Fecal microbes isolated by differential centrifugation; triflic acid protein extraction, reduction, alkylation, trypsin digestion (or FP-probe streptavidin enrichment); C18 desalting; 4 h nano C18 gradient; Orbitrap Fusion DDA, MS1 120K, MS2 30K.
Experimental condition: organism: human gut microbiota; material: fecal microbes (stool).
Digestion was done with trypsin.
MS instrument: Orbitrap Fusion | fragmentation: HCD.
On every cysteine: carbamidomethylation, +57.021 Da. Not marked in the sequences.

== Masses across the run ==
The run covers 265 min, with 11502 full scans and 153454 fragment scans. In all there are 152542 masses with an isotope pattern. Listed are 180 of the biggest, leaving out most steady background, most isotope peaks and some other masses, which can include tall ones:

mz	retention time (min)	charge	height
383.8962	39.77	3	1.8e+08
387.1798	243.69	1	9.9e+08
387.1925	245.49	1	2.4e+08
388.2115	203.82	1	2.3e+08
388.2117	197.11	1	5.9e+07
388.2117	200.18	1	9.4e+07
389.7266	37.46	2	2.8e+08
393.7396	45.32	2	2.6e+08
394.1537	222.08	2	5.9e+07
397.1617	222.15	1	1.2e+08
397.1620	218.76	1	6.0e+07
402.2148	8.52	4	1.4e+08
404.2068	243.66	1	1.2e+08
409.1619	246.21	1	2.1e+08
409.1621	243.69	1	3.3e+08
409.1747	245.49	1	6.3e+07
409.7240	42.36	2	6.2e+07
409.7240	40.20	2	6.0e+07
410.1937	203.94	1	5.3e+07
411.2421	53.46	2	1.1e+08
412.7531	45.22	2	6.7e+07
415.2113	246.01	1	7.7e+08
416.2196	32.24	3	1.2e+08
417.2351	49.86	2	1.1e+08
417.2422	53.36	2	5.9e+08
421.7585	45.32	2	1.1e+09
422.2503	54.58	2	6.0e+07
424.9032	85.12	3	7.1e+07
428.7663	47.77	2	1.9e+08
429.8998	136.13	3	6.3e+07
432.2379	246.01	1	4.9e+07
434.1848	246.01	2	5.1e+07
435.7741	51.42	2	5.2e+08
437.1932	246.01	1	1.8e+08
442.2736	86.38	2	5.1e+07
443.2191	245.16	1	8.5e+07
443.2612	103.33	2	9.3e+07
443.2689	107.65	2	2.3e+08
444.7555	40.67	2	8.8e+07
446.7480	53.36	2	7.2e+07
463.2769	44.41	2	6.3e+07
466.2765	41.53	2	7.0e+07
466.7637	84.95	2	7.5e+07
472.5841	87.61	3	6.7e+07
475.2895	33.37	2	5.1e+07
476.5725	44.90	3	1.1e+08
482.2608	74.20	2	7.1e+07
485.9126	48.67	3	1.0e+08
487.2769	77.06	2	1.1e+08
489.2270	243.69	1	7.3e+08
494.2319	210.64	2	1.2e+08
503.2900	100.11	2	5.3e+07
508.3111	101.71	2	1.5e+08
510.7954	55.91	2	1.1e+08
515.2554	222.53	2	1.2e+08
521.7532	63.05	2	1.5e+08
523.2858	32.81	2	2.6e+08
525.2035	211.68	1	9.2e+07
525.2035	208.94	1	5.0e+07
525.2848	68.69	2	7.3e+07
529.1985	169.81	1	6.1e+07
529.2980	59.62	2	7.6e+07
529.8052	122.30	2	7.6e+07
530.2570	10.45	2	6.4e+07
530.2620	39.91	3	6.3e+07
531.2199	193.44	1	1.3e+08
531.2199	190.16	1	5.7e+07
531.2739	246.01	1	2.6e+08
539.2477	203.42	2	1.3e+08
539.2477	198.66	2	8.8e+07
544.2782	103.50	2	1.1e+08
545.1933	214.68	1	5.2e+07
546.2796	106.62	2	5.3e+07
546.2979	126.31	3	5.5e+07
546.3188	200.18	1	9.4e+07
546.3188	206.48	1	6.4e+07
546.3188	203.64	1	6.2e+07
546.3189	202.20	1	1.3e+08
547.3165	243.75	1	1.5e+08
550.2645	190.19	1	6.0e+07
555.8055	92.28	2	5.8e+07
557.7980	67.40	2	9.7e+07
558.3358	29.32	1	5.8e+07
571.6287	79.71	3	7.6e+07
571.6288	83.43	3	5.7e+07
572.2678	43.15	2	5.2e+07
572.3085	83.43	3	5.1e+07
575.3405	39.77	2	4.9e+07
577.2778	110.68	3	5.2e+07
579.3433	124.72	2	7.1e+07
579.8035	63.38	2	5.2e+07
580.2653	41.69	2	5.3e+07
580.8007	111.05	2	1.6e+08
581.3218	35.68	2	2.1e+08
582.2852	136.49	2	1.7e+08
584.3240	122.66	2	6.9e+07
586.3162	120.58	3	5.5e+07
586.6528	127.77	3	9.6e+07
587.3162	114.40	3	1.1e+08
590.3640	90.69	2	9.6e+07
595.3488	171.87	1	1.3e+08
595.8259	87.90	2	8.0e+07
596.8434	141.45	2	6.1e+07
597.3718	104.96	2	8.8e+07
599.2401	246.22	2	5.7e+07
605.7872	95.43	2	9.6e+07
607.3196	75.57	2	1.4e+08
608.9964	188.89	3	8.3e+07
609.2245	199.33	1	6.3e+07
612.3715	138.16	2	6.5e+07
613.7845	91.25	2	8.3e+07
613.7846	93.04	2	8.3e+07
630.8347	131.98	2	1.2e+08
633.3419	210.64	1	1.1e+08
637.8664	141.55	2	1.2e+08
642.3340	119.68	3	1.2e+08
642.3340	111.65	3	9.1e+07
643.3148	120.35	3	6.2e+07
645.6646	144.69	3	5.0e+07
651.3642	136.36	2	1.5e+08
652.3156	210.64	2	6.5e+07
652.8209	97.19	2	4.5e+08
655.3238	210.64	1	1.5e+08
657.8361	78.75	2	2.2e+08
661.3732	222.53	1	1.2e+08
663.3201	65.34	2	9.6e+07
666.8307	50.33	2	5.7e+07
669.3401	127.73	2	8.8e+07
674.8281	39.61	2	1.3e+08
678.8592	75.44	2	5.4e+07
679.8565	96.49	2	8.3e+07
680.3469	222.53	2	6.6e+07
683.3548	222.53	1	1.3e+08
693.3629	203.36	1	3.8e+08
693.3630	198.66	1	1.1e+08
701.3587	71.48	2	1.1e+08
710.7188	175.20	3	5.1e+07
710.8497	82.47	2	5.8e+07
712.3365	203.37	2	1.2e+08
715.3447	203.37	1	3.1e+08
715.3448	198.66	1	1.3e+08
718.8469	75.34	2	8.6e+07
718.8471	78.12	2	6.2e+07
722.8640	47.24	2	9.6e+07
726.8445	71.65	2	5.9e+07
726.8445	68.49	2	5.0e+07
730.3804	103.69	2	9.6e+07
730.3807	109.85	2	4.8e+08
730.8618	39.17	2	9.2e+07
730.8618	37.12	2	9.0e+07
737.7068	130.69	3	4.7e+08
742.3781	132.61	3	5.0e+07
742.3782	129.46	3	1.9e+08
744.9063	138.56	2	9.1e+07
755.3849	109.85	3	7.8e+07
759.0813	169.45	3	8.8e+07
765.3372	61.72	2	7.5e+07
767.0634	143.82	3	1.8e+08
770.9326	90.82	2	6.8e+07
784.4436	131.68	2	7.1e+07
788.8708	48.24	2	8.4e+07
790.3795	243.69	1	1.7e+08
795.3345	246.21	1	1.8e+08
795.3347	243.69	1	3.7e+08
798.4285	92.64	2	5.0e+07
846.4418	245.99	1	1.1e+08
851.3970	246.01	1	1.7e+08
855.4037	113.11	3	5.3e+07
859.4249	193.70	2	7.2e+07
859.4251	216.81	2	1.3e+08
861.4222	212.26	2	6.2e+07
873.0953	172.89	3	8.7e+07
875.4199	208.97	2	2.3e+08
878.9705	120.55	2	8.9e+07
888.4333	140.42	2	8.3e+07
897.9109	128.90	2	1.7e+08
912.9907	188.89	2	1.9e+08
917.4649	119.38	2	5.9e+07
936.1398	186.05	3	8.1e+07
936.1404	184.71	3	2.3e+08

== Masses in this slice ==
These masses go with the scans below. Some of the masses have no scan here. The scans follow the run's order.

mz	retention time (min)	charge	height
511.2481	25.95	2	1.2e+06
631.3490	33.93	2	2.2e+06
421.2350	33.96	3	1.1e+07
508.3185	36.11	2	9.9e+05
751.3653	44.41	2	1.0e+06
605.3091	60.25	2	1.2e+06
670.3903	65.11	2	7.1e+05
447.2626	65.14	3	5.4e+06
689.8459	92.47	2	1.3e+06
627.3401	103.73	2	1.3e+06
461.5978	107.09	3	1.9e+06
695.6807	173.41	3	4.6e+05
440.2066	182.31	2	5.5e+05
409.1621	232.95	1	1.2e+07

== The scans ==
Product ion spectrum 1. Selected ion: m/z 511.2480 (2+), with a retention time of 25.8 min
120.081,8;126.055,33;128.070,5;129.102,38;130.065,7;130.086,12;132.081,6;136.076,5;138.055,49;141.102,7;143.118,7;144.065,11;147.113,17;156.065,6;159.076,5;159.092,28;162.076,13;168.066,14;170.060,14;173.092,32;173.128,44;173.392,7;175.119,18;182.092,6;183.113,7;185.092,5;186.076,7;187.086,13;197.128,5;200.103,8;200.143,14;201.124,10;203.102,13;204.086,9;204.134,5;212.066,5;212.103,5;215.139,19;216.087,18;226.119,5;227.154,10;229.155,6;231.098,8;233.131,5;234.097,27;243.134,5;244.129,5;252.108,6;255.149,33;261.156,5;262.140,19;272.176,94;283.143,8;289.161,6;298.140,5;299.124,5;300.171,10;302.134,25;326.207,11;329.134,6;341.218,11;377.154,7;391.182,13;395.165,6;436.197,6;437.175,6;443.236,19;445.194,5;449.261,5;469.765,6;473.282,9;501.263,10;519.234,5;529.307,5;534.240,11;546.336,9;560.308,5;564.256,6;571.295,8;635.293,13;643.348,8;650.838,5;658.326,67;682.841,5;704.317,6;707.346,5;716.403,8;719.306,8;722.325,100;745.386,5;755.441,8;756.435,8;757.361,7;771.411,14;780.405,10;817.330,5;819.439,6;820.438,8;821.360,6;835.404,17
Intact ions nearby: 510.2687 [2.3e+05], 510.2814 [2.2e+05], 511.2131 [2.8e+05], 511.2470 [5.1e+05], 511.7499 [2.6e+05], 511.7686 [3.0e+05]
Marked peaks: 159.092: immonium W | 175.119: y(1) | 272.176: a(2) | 289.161: y(2) | 300.171: b(2) | 436.197: y(3) | 564.256: y(4) | 571.295: y(5)-CH4SO | 635.293: y(5) | 658.326: y(6)-CH4SO | 704.317: y(6)-H2O | 722.325: y(6) | 771.411: y(7)-CH4SO | 835.404: y(7)
Best hit: WISAQM(ox)NR
Conf.: confident, 98%

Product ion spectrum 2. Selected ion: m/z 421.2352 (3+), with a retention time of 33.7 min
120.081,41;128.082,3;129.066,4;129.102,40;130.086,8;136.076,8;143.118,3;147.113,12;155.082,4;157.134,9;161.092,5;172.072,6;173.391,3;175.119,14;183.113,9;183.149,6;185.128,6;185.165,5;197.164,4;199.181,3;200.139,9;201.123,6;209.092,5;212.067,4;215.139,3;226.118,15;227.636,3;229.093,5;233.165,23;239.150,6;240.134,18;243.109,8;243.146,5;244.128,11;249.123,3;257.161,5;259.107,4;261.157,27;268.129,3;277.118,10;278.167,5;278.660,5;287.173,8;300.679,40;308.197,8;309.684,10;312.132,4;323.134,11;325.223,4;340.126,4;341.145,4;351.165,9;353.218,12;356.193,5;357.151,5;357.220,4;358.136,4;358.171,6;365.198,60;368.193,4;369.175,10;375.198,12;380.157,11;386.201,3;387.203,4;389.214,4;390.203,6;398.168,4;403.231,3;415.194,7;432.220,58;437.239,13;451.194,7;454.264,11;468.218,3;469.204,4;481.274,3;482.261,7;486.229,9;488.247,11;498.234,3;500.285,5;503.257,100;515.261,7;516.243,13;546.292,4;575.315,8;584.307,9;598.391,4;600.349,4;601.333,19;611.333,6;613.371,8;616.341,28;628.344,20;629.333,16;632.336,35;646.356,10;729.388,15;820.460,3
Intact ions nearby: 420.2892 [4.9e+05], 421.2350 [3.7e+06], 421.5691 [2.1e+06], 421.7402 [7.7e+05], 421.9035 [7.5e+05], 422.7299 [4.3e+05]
Marked peaks: 120.081: immonium F | 129.102: y(1)-H2O | 130.086: y(1)-NH3 | 147.113: y(1) | 233.165: a(2) | 243.146: b(2)-H2O | 244.128: y(2)-NH3 | 261.157: b(2) | 356.193: internal LNQ | 357.151: internal NQN | 375.198: b(3) | 386.201: internal NSLA | 389.214: y(3) | 486.229: y(4)-NH3 | 503.257: y(4) | 575.315: b(5) | 616.341: y(5) | 628.344: b(6)-H2O | 629.333: b(6)-NH3 | 646.356: b(6)
Best hit: FLNSLALNQNK
Conf.: confident, 99%

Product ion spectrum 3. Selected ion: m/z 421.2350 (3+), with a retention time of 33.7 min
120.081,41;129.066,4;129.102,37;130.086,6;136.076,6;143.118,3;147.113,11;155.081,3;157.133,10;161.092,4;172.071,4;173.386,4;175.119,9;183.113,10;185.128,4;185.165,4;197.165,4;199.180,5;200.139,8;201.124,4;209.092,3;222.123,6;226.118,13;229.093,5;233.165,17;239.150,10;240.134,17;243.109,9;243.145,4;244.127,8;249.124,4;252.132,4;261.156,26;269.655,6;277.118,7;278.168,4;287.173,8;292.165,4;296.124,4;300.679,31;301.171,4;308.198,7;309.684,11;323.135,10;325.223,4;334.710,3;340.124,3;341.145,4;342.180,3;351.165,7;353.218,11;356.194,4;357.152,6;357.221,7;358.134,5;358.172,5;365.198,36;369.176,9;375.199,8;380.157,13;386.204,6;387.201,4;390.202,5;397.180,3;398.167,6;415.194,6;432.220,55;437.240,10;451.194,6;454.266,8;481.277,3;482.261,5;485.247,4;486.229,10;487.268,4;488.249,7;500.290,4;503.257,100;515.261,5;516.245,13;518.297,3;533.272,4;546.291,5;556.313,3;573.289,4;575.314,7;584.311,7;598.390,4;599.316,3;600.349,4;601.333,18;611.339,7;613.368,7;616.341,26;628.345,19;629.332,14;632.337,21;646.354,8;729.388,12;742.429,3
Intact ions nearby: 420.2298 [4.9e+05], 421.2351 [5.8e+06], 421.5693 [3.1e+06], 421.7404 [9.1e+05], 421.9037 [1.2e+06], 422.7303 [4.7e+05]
The same precursor as scan 2 and at about the same time. Shared peaks include scan 2's b(2), b(3), b(5), b(6), y(1), y(4) and y(5).
Marked peaks: 120.081: immonium F | 129.102: y(1)-H2O | 130.086: y(1)-NH3 | 147.113: y(1) | 233.165: a(2) | 243.145: b(2)-H2O | 244.127: y(2)-NH3 | 252.132: y(4)++ | 261.156: b(2) | 356.194: internal LNQ | 357.152: internal NQN | 358.172: b(3)-NH3 | 375.199: b(3) | 386.204: internal NSLA | 485.247: y(4)-H2O | 486.229: y(4)-NH3 | 503.257: y(4) | 575.314: b(5) | 599.316: y(5)-NH3 | 616.341: y(5) | 628.345: b(6)-H2O | 629.332: b(6)-NH3 | 646.354: b(6)
Best hit: FLNSLALNQNK
Conf.: confident, 98%

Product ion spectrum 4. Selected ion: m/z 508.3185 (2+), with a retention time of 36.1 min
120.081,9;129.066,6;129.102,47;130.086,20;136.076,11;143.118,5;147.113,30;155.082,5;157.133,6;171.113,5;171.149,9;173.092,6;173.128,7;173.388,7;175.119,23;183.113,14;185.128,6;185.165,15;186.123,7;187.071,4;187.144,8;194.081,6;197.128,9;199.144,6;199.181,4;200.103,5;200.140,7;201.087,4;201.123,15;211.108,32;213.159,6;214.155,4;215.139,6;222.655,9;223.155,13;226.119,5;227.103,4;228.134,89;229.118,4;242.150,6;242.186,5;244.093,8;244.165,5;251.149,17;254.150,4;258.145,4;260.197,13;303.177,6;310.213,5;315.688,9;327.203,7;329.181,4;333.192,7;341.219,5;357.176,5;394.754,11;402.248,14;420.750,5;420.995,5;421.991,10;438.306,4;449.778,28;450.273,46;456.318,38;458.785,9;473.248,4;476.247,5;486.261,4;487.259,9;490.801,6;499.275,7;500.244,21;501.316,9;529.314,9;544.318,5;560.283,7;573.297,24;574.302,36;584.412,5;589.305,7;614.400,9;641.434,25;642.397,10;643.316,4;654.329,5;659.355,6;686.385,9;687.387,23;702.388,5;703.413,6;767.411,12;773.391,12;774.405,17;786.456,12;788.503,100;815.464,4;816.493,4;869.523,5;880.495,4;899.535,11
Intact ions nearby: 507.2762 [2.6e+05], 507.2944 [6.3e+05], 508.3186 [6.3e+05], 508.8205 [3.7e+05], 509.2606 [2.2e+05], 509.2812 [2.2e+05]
Marked peaks: 120.081: immonium F | 129.102: y(1)-H2O | 130.086: y(1)-NH3 | 147.113: y(1) | 200.140: a(2) | 211.108: b(2)-NH3 | 228.134: b(2) | 242.186: y(2)-H2O | 260.197: y(2) | 310.213: internal PVI | 333.192: internal FGK | 394.754: y(7)++ | 438.306: y(4)-H2O | 450.273: y(8)-NH3++ | 456.318: y(4) | 458.785: y(8)++ | 584.412: y(5) | 641.434: y(6) | 788.503: y(7) | 869.523: b(8) | 899.535: y(8)-NH3
Best hit: VQFGKPVIK
Conf.: confident, 99%
Probably mixed in: GAVVLPNGTGK/2 at m/z 506.79, with 129.066: b(2) | 327.203: b(4) | 476.247: y(5) | 573.297: y(6) | 686.385: y(7)

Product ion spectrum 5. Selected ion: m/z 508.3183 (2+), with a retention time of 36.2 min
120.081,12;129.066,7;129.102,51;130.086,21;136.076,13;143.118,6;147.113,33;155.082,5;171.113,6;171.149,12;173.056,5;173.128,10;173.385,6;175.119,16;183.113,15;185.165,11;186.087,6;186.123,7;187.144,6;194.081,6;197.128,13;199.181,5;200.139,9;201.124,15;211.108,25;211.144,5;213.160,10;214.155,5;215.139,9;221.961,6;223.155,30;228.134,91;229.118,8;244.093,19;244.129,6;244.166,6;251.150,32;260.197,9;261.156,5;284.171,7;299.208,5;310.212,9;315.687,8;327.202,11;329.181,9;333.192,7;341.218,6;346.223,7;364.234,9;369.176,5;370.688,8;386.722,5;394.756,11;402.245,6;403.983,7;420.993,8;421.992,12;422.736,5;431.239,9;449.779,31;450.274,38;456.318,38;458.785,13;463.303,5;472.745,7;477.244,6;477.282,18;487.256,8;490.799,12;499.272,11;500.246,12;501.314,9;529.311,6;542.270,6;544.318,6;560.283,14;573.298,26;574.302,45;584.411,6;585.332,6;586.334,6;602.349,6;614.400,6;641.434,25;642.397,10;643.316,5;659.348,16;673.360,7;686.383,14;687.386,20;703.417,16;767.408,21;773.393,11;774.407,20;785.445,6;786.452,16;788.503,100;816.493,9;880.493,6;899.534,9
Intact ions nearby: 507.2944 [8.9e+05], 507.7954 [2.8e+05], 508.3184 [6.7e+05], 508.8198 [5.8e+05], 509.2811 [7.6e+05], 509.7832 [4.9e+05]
Same precursor as scan 4 and at about the same time. Recurring here: scan 4's y(1), y(2), y(4), y(5), y(6), y(7), y(7)++ and y(8)++.
Marked peaks: 120.081: immonium F | 129.102: y(1)-H2O | 130.086: y(1)-NH3 | 147.113: y(1) | 200.139: a(2) | 211.108: b(2)-NH3 | 228.134: b(2) | 260.197: y(2) | 310.212: internal PVI | 333.192: internal FGK | 394.756: y(7)++ | 450.274: y(8)-NH3++ | 456.318: y(4) | 458.785: y(8)++ | 584.411: y(5) | 641.434: y(6) | 788.503: y(7) | 899.534: y(8)-NH3
Best hit: VQFGKPVIK
Conf.: confident, 99%
Probably mixed in: HLIVFM(ox)NK/2 at m/z 509.28, with 251.150: b(2) | 261.156: y(2) | 364.234: b(3) | 463.303: b(4) | 767.408: y(6) | 880.493: y(7)

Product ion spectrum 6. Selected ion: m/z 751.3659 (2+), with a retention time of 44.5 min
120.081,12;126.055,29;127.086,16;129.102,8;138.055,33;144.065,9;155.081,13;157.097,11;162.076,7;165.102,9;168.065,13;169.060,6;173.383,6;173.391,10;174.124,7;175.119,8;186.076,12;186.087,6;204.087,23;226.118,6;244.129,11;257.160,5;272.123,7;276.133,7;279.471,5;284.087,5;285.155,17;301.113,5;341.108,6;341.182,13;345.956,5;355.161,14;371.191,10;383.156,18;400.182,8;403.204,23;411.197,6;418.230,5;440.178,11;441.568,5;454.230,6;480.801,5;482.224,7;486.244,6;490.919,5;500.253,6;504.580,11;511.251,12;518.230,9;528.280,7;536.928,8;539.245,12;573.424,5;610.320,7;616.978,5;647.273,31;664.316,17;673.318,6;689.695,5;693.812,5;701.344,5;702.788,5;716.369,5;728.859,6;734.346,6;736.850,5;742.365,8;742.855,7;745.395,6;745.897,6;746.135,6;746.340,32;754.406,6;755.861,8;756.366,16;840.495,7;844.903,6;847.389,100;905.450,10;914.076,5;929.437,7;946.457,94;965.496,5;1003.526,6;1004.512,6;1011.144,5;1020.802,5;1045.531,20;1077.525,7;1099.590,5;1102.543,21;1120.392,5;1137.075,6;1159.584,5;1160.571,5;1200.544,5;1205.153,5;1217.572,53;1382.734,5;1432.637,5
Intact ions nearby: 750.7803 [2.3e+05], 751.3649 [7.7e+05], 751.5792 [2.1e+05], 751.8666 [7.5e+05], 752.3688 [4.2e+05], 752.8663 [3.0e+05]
Marked peaks: 129.102: a(2) | 157.097: b(2) | 175.119: y(1) | 186.087: internal GQ | 257.160: a(3) | 272.123: internal DGV | 285.155: b(3) | 301.113: internal GQD | 371.191: internal DGVV | 383.156: b(4)-NH3 | 400.182: b(4) | 403.204: y(3) | 440.178: b(5)-NH3 | 518.230: y(4) | 539.245: b(6)-NH3 | 647.273: y(5) | 664.316: y(12)-H2O++ | 673.318: y(12)++ | 742.365: precursor-H2O++ | 742.855: precursor-NH3++ | 746.340: y(6) | 847.389: y(7) | 929.437: y(8)-NH3 | 946.457: y(8) | 1045.531: y(9) | 1102.543: y(10) | 1200.544: y(11)-NH3 | 1217.572: y(11)
Best hit: VGQDGVVTVEDNNR
Conf.: confident, 99%

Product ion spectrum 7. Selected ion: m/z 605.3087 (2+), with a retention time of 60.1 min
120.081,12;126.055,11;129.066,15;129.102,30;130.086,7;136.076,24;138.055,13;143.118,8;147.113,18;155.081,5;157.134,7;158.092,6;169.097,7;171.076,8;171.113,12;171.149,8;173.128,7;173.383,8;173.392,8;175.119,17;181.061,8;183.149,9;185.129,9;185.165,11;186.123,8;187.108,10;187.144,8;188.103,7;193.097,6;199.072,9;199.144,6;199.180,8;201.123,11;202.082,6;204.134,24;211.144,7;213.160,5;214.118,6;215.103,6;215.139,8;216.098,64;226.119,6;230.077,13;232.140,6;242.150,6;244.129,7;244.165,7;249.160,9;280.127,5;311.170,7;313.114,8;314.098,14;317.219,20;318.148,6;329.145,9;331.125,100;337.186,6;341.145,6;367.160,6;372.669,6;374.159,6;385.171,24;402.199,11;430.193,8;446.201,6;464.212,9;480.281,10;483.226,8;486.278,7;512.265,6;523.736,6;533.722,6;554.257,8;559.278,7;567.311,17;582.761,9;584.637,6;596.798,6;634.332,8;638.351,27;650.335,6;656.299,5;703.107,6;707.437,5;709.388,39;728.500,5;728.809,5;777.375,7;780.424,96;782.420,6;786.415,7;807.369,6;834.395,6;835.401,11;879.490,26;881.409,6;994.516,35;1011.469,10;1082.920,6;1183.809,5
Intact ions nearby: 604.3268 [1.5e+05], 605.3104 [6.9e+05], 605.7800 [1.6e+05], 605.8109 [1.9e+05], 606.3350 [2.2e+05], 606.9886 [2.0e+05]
Marked peaks: 129.102: y(1)-H2O | 130.086: y(1)-NH3 | 136.076: immonium Y | 143.118: internal VA-CO | 147.113: y(1) | 171.113: internal VA | 186.123: y(2)-H2O | 187.108: y(2)-NH3 | 188.103: a(2) | 199.072: b(2)-NH3 | 202.082: internal ND-CO | 204.134: y(2) | 214.118: internal AAA | 215.103: internal DV | 216.098: b(2) | 230.077: internal ND | 242.150: internal VAA | 313.114: b(3)-H2O | 314.098: b(3)-NH3 | 317.219: y(3) | 329.145: internal NDV | 331.125: b(3) | 402.199: a(4) | 430.193: b(4) | 480.281: y(4) | 554.257: b(6)-H2O | 567.311: y(5) | 596.798: precursor-NH3++ | 638.351: y(6) | 709.388: y(7) | 780.424: y(8) | 879.490: y(9) | 994.516: y(10)
Best hit: TNDVAAASYLGK
Conf.: confident, 99%

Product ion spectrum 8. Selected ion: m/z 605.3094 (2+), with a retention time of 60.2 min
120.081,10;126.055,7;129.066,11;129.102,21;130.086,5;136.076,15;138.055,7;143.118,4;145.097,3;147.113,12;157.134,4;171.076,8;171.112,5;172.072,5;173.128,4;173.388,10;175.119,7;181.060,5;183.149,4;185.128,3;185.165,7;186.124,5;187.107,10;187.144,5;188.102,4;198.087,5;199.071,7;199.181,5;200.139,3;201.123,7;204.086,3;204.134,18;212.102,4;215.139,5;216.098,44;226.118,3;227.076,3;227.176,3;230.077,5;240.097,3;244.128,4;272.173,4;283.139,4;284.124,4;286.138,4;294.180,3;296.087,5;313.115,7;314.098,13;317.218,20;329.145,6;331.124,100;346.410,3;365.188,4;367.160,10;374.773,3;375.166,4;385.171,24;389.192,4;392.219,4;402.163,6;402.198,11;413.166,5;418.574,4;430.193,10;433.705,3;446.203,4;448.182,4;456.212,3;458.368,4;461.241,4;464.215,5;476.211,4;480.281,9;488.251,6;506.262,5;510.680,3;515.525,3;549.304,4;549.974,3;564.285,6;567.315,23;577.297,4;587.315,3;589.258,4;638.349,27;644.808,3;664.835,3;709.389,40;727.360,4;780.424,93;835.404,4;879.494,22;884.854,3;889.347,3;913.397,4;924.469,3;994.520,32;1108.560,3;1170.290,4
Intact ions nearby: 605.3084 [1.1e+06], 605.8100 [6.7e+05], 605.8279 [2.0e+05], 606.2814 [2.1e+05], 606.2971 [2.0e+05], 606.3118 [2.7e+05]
The same precursor as scan 7 and at about the same time. The peaks in common include that scan's y(3), y(4), y(5), y(6), y(7), y(8), y(9) and y(10).
Marked peaks: 129.102: y(1)-H2O | 130.086: y(1)-NH3 | 136.076: immonium Y | 143.118: internal VA-CO | 147.113: y(1) | 171.112: internal VA | 186.124: y(2)-H2O | 187.107: y(2)-NH3 | 188.102: a(2) | 198.087: b(2)-H2O | 199.071: b(2)-NH3 | 204.134: y(2) | 216.098: b(2) | 230.077: internal ND | 286.138: internal DVA | 313.115: b(3)-H2O | 314.098: b(3)-NH3 | 317.218: y(3) | 329.145: internal NDV | 331.124: b(3) | 402.198: a(4) | 413.166: b(4)-NH3 | 430.193: b(4) | 480.281: y(4) | 549.304: y(5)-H2O | 567.315: y(5) | 638.349: y(6) | 709.389: y(7) | 780.424: y(8) | 879.494: y(9) | 994.520: y(10) | 1108.560: y(11)
Best hit: TNDVAAASYLGK
Conf.: confident, 99%

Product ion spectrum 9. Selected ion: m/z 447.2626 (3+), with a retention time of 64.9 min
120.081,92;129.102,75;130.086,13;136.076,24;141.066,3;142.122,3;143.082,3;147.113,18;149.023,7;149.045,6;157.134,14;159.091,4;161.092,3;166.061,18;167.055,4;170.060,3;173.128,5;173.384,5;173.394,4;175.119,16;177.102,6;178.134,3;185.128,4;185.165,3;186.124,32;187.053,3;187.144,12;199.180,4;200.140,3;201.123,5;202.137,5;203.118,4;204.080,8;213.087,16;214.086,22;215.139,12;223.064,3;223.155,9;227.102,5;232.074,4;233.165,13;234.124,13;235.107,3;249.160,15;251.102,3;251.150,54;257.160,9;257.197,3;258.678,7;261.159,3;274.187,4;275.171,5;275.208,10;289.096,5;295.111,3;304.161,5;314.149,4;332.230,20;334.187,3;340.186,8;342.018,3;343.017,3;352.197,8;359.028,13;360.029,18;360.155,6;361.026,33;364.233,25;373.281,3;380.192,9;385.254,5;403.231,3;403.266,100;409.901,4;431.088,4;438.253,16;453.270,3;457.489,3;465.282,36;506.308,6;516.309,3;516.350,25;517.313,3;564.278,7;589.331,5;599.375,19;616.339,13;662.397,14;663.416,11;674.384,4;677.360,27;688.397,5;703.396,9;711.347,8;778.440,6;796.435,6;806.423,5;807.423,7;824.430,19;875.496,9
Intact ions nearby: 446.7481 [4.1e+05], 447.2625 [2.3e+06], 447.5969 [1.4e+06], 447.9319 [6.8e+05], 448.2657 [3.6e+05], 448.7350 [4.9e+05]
Marked peaks: 120.081: immonium F | 129.102: y(1)-H2O | 130.086: y(1)-NH3 | 147.113: y(1) | 157.134: internal IA-CO | 185.128: internal IA | 186.124: internal GK | 187.144: internal LT-CO | 202.137: y(4)++ | 213.087: internal PD | 215.139: internal LT | 223.155: a(2) | 233.165: internal FI-CO | 251.150: b(2) | 257.160: internal AGK | 257.197: y(2)-H2O | 258.678: y(5)++ | 261.159: internal FI | 275.208: y(2) | 332.230: y(3) | 334.187: internal HLT-H2O | 352.197: internal HLT | 360.155: internal PDF | 364.233: b(3) | 385.254: y(4)-H2O | 403.266: y(4) | 438.253: y(8)++ | 465.282: b(4) | 516.350: y(5) | 663.416: y(6) | 677.360: b(6) | 778.440: y(7) | 796.435: a(7) | 806.423: b(7)-H2O | 824.430: b(7) | 875.496: y(8)
Best hit: IHLTPDFIAGKK
Conf.: confident, 99%

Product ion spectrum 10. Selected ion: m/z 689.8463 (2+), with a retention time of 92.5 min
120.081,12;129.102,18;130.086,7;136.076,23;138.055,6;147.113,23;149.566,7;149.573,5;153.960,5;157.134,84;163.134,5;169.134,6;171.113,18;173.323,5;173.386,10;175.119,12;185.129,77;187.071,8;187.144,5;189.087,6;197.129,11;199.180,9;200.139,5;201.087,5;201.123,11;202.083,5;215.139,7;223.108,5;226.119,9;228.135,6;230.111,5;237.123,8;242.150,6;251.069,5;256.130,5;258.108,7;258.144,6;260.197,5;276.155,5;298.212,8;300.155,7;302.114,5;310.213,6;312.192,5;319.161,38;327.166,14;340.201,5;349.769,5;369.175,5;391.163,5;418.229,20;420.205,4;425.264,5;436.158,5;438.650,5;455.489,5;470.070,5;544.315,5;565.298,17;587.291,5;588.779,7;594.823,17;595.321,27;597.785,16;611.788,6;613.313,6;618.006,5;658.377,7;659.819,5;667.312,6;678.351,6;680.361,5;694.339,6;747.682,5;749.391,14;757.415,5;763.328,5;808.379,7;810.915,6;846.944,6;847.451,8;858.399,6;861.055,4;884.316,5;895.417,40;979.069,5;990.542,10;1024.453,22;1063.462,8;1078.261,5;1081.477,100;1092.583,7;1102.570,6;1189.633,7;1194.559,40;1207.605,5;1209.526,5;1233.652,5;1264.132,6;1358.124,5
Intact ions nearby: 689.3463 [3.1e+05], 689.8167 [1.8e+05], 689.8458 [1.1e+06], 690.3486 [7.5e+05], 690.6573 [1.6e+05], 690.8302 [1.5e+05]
Marked peaks: 120.081: immonium F | 129.102: y(1)-H2O | 130.086: y(1)-NH3 | 147.113: y(1) | 157.134: a(2) | 171.113: internal LG | 185.129: b(2) | 187.071: internal GE | 202.083: internal SN | 298.212: b(3) | 300.155: internal LGE | 319.161: y(3) | 391.163: internal NEF | 418.229: y(4) | 565.298: y(5) | 588.779: y(11)-H2O++ | 597.785: y(11)++ | 694.339: y(6) | 808.379: y(7) | 895.417: y(8) | 1024.453: y(9) | 1063.462: y(10)-H2O | 1081.477: y(10) | 1194.559: y(11)
Best hit: ALLGESNEFVGDK
Conf.: leaning, 75%
Next best: AILGESNEFVGDK [doubtful, 25%]

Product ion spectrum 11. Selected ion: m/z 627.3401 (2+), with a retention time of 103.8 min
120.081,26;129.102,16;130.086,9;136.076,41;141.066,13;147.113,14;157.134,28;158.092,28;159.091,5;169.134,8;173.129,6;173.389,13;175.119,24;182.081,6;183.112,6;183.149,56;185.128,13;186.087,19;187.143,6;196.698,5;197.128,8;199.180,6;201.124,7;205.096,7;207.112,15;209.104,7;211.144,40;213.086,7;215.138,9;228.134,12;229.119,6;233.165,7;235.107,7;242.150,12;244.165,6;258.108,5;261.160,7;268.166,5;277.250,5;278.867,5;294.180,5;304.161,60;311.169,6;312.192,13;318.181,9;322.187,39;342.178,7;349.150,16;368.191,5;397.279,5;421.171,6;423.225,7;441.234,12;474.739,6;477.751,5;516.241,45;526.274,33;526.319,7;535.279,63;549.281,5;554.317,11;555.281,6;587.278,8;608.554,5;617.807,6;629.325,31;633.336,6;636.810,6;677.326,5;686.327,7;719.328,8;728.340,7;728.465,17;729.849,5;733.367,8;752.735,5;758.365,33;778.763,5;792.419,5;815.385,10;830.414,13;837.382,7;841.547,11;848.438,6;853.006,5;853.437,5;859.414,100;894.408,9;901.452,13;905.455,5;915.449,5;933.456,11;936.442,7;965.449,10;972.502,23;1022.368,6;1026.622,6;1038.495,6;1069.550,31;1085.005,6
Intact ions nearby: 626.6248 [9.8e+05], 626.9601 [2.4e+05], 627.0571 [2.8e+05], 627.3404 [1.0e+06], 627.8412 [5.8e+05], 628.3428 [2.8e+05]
Marked peaks: 157.134: a(2) | 158.092: y(1)-NH3 | 175.119: y(1) | 185.128: b(2) | 294.180: internal PLT-H2O | 304.161: y(2) | 312.192: internal PLT | 441.234: internal PLTE | 477.751: y(8)-H2O++ | 516.241: y(4) | 526.274: y(9)-H2O++ | 535.279: y(9)++ | 554.317: internal PLTEL | 629.325: y(5) | 758.365: y(6) | 859.414: y(7) | 972.502: y(8) | 1069.550: y(9)
Best hit: ALPLTELPDER
Conf.: confident, 99%

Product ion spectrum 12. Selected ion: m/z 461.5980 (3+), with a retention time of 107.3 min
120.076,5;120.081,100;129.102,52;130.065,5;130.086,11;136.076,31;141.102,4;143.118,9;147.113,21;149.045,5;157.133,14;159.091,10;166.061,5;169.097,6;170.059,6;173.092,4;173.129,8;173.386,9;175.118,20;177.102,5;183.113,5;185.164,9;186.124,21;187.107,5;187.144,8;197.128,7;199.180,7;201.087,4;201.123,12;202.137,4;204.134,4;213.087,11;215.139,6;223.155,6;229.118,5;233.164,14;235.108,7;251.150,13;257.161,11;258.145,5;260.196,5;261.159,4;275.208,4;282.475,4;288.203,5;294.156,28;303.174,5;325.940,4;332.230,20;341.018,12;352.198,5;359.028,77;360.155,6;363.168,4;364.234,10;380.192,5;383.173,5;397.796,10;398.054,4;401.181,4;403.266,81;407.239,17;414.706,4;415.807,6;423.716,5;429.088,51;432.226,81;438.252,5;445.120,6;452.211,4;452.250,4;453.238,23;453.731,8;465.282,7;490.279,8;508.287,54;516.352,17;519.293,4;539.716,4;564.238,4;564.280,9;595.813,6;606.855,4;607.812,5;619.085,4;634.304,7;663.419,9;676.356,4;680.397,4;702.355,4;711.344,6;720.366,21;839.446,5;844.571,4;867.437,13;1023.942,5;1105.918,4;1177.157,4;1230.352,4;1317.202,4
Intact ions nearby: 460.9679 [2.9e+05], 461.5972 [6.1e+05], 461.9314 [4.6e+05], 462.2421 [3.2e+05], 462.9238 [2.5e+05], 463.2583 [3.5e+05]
Compared with scan 9, the neutral mass is about 43.01 Da heavier. Shared peaks include scan 9's y(1), y(2), y(3), y(4), y(4)++, y(5), y(6) and y(8)++. Moved by the same mass: scan 9's b(2) to 294.156, b(3) to 407.239, b(4) to 508.287, b(6) to 720.366, b(7) to 867.437.
Marked peaks: 120.081: immonium F | 129.102: a(1) | 130.086: y(1)-NH3 | 147.113: y(1) | 202.137: y(4)++ | 257.161: internal AGK | 275.208: y(2) | 294.156: b(2) | 303.174: b(5)++ | 332.230: y(3) | 352.198: internal HLT | 360.155: internal PDF | 403.266: y(4) | 407.239: b(3) | 438.252: y(8)++ | 490.279: b(4)-H2O | 508.287: b(4) | 516.352: y(5) | 663.419: y(6) | 702.355: b(6)-H2O | 720.366: b(6) | 839.446: a(7) | 867.437: b(7)
Best hit: (carb)-IHLTPDFIAGKK
Conf.: fairly confident, 85%
Next best: something unlisted [doubtful, 15%]

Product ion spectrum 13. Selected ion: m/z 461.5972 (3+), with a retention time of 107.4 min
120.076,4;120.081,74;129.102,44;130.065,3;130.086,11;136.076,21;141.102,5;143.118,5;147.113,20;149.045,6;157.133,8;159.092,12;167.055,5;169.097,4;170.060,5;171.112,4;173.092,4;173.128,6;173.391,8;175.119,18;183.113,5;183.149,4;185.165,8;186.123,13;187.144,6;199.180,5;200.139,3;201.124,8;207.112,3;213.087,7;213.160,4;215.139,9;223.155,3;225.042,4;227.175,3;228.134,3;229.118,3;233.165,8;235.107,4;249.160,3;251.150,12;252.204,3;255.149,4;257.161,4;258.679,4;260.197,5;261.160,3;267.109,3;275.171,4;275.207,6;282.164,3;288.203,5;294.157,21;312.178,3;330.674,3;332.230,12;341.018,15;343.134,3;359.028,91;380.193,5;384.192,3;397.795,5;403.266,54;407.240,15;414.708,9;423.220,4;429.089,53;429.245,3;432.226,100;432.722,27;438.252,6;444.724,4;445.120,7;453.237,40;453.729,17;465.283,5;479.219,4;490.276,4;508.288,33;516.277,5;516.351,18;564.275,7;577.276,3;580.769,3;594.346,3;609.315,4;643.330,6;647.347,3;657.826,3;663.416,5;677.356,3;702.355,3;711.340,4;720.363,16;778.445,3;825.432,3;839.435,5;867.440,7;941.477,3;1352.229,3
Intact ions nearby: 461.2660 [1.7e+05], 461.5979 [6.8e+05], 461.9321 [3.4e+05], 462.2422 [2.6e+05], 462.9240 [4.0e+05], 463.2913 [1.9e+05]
Same precursor as scan 12 and at about the same time. Recurring here: scan 12's b(7), y(1), y(2), y(3), y(4), y(5), y(6) and y(8)++.
Marked peaks: 120.081: immonium F | 129.102: a(1) | 130.086: y(1)-NH3 | 147.113: y(1) | 257.161: internal AGK | 258.679: y(5)++ | 275.207: y(2) | 294.157: b(2) | 332.230: y(3) | 403.266: y(4) | 407.240: b(3) | 429.245: y(8)-H2O++ | 438.252: y(8)++ | 490.276: b(4)-H2O | 508.288: b(4) | 516.351: y(5) | 663.416: y(6) | 702.355: b(6)-H2O | 720.363: b(6) | 778.445: y(7) | 867.440: b(7)
Best hit: (carb)-IHLTPDFIAGKK
Conf.: fairly confident, 85%
Next best: something unlisted [doubtful, 15%]

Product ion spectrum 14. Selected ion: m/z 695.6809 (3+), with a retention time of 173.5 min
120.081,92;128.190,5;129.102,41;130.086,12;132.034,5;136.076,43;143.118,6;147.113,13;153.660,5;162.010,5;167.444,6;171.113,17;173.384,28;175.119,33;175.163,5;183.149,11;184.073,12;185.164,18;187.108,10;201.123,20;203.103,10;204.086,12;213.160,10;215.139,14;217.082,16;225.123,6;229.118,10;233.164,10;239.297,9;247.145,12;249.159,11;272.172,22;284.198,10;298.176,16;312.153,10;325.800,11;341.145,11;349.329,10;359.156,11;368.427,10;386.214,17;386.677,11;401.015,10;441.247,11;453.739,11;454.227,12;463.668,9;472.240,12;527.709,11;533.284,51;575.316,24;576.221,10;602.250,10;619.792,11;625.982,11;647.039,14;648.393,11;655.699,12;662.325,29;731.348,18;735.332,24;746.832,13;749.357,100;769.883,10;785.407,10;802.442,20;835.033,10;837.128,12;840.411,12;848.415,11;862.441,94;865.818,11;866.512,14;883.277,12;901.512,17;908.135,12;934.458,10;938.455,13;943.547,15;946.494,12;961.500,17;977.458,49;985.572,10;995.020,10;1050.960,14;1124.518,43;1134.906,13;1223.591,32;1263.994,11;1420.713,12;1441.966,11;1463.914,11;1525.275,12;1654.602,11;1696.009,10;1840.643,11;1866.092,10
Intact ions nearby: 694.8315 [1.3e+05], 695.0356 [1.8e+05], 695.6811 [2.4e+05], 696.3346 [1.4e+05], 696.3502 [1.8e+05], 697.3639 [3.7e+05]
Marked peaks: 120.081: immonium F | 136.076: immonium Y | 175.119: y(1) | 185.164: internal VI-CO | 201.123: internal IS | 213.160: internal VI | 217.082: internal SE | 247.145: internal FV | 272.172: y(2) | 386.214: y(3) | 533.284: y(4) | 662.325: y(5) | 731.348: y(6)-H2O | 735.332: b(6) | 749.357: y(6) | 848.415: b(7) | 862.441: y(7) | 977.458: b(8) | 1124.518: b(9) | 1223.591: b(10)
Best hit: KYEGQEIEFVISEFNPR
Conf.: confident, 99%

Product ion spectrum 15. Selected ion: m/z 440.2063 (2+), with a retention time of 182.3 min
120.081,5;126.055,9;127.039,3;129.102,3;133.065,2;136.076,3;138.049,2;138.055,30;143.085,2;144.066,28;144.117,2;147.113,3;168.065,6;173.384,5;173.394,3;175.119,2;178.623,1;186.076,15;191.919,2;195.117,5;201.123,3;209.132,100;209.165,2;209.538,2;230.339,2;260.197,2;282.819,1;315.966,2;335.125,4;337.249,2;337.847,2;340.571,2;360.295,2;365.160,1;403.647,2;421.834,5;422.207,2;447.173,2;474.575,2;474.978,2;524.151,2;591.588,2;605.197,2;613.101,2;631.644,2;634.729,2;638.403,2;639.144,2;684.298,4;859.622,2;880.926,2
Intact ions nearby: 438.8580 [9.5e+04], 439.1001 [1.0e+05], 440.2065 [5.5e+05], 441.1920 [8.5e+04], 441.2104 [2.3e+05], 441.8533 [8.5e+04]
Marked peaks: no assignments
Best hit: not identified

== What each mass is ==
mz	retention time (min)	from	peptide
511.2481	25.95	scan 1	WISAQM(ox)NR
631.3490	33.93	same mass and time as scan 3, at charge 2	FLNSLALNQNK
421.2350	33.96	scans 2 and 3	FLNSLALNQNK
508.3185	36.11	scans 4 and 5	VQFGKPVIK
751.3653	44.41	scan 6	VGQDGVVTVEDNNR
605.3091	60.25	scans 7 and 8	TNDVAAASYLGK
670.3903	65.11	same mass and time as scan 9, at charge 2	IHLTPDFIAGKK
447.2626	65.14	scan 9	IHLTPDFIAGKK
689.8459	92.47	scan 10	ALLGESNEFVGDK (I or L uncertain)
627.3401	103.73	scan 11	ALPLTELPDER
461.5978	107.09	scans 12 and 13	(carb)-IHLTPDFIAGKK
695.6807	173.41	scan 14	KYEGQEIEFVISEFNPR
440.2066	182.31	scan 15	no label
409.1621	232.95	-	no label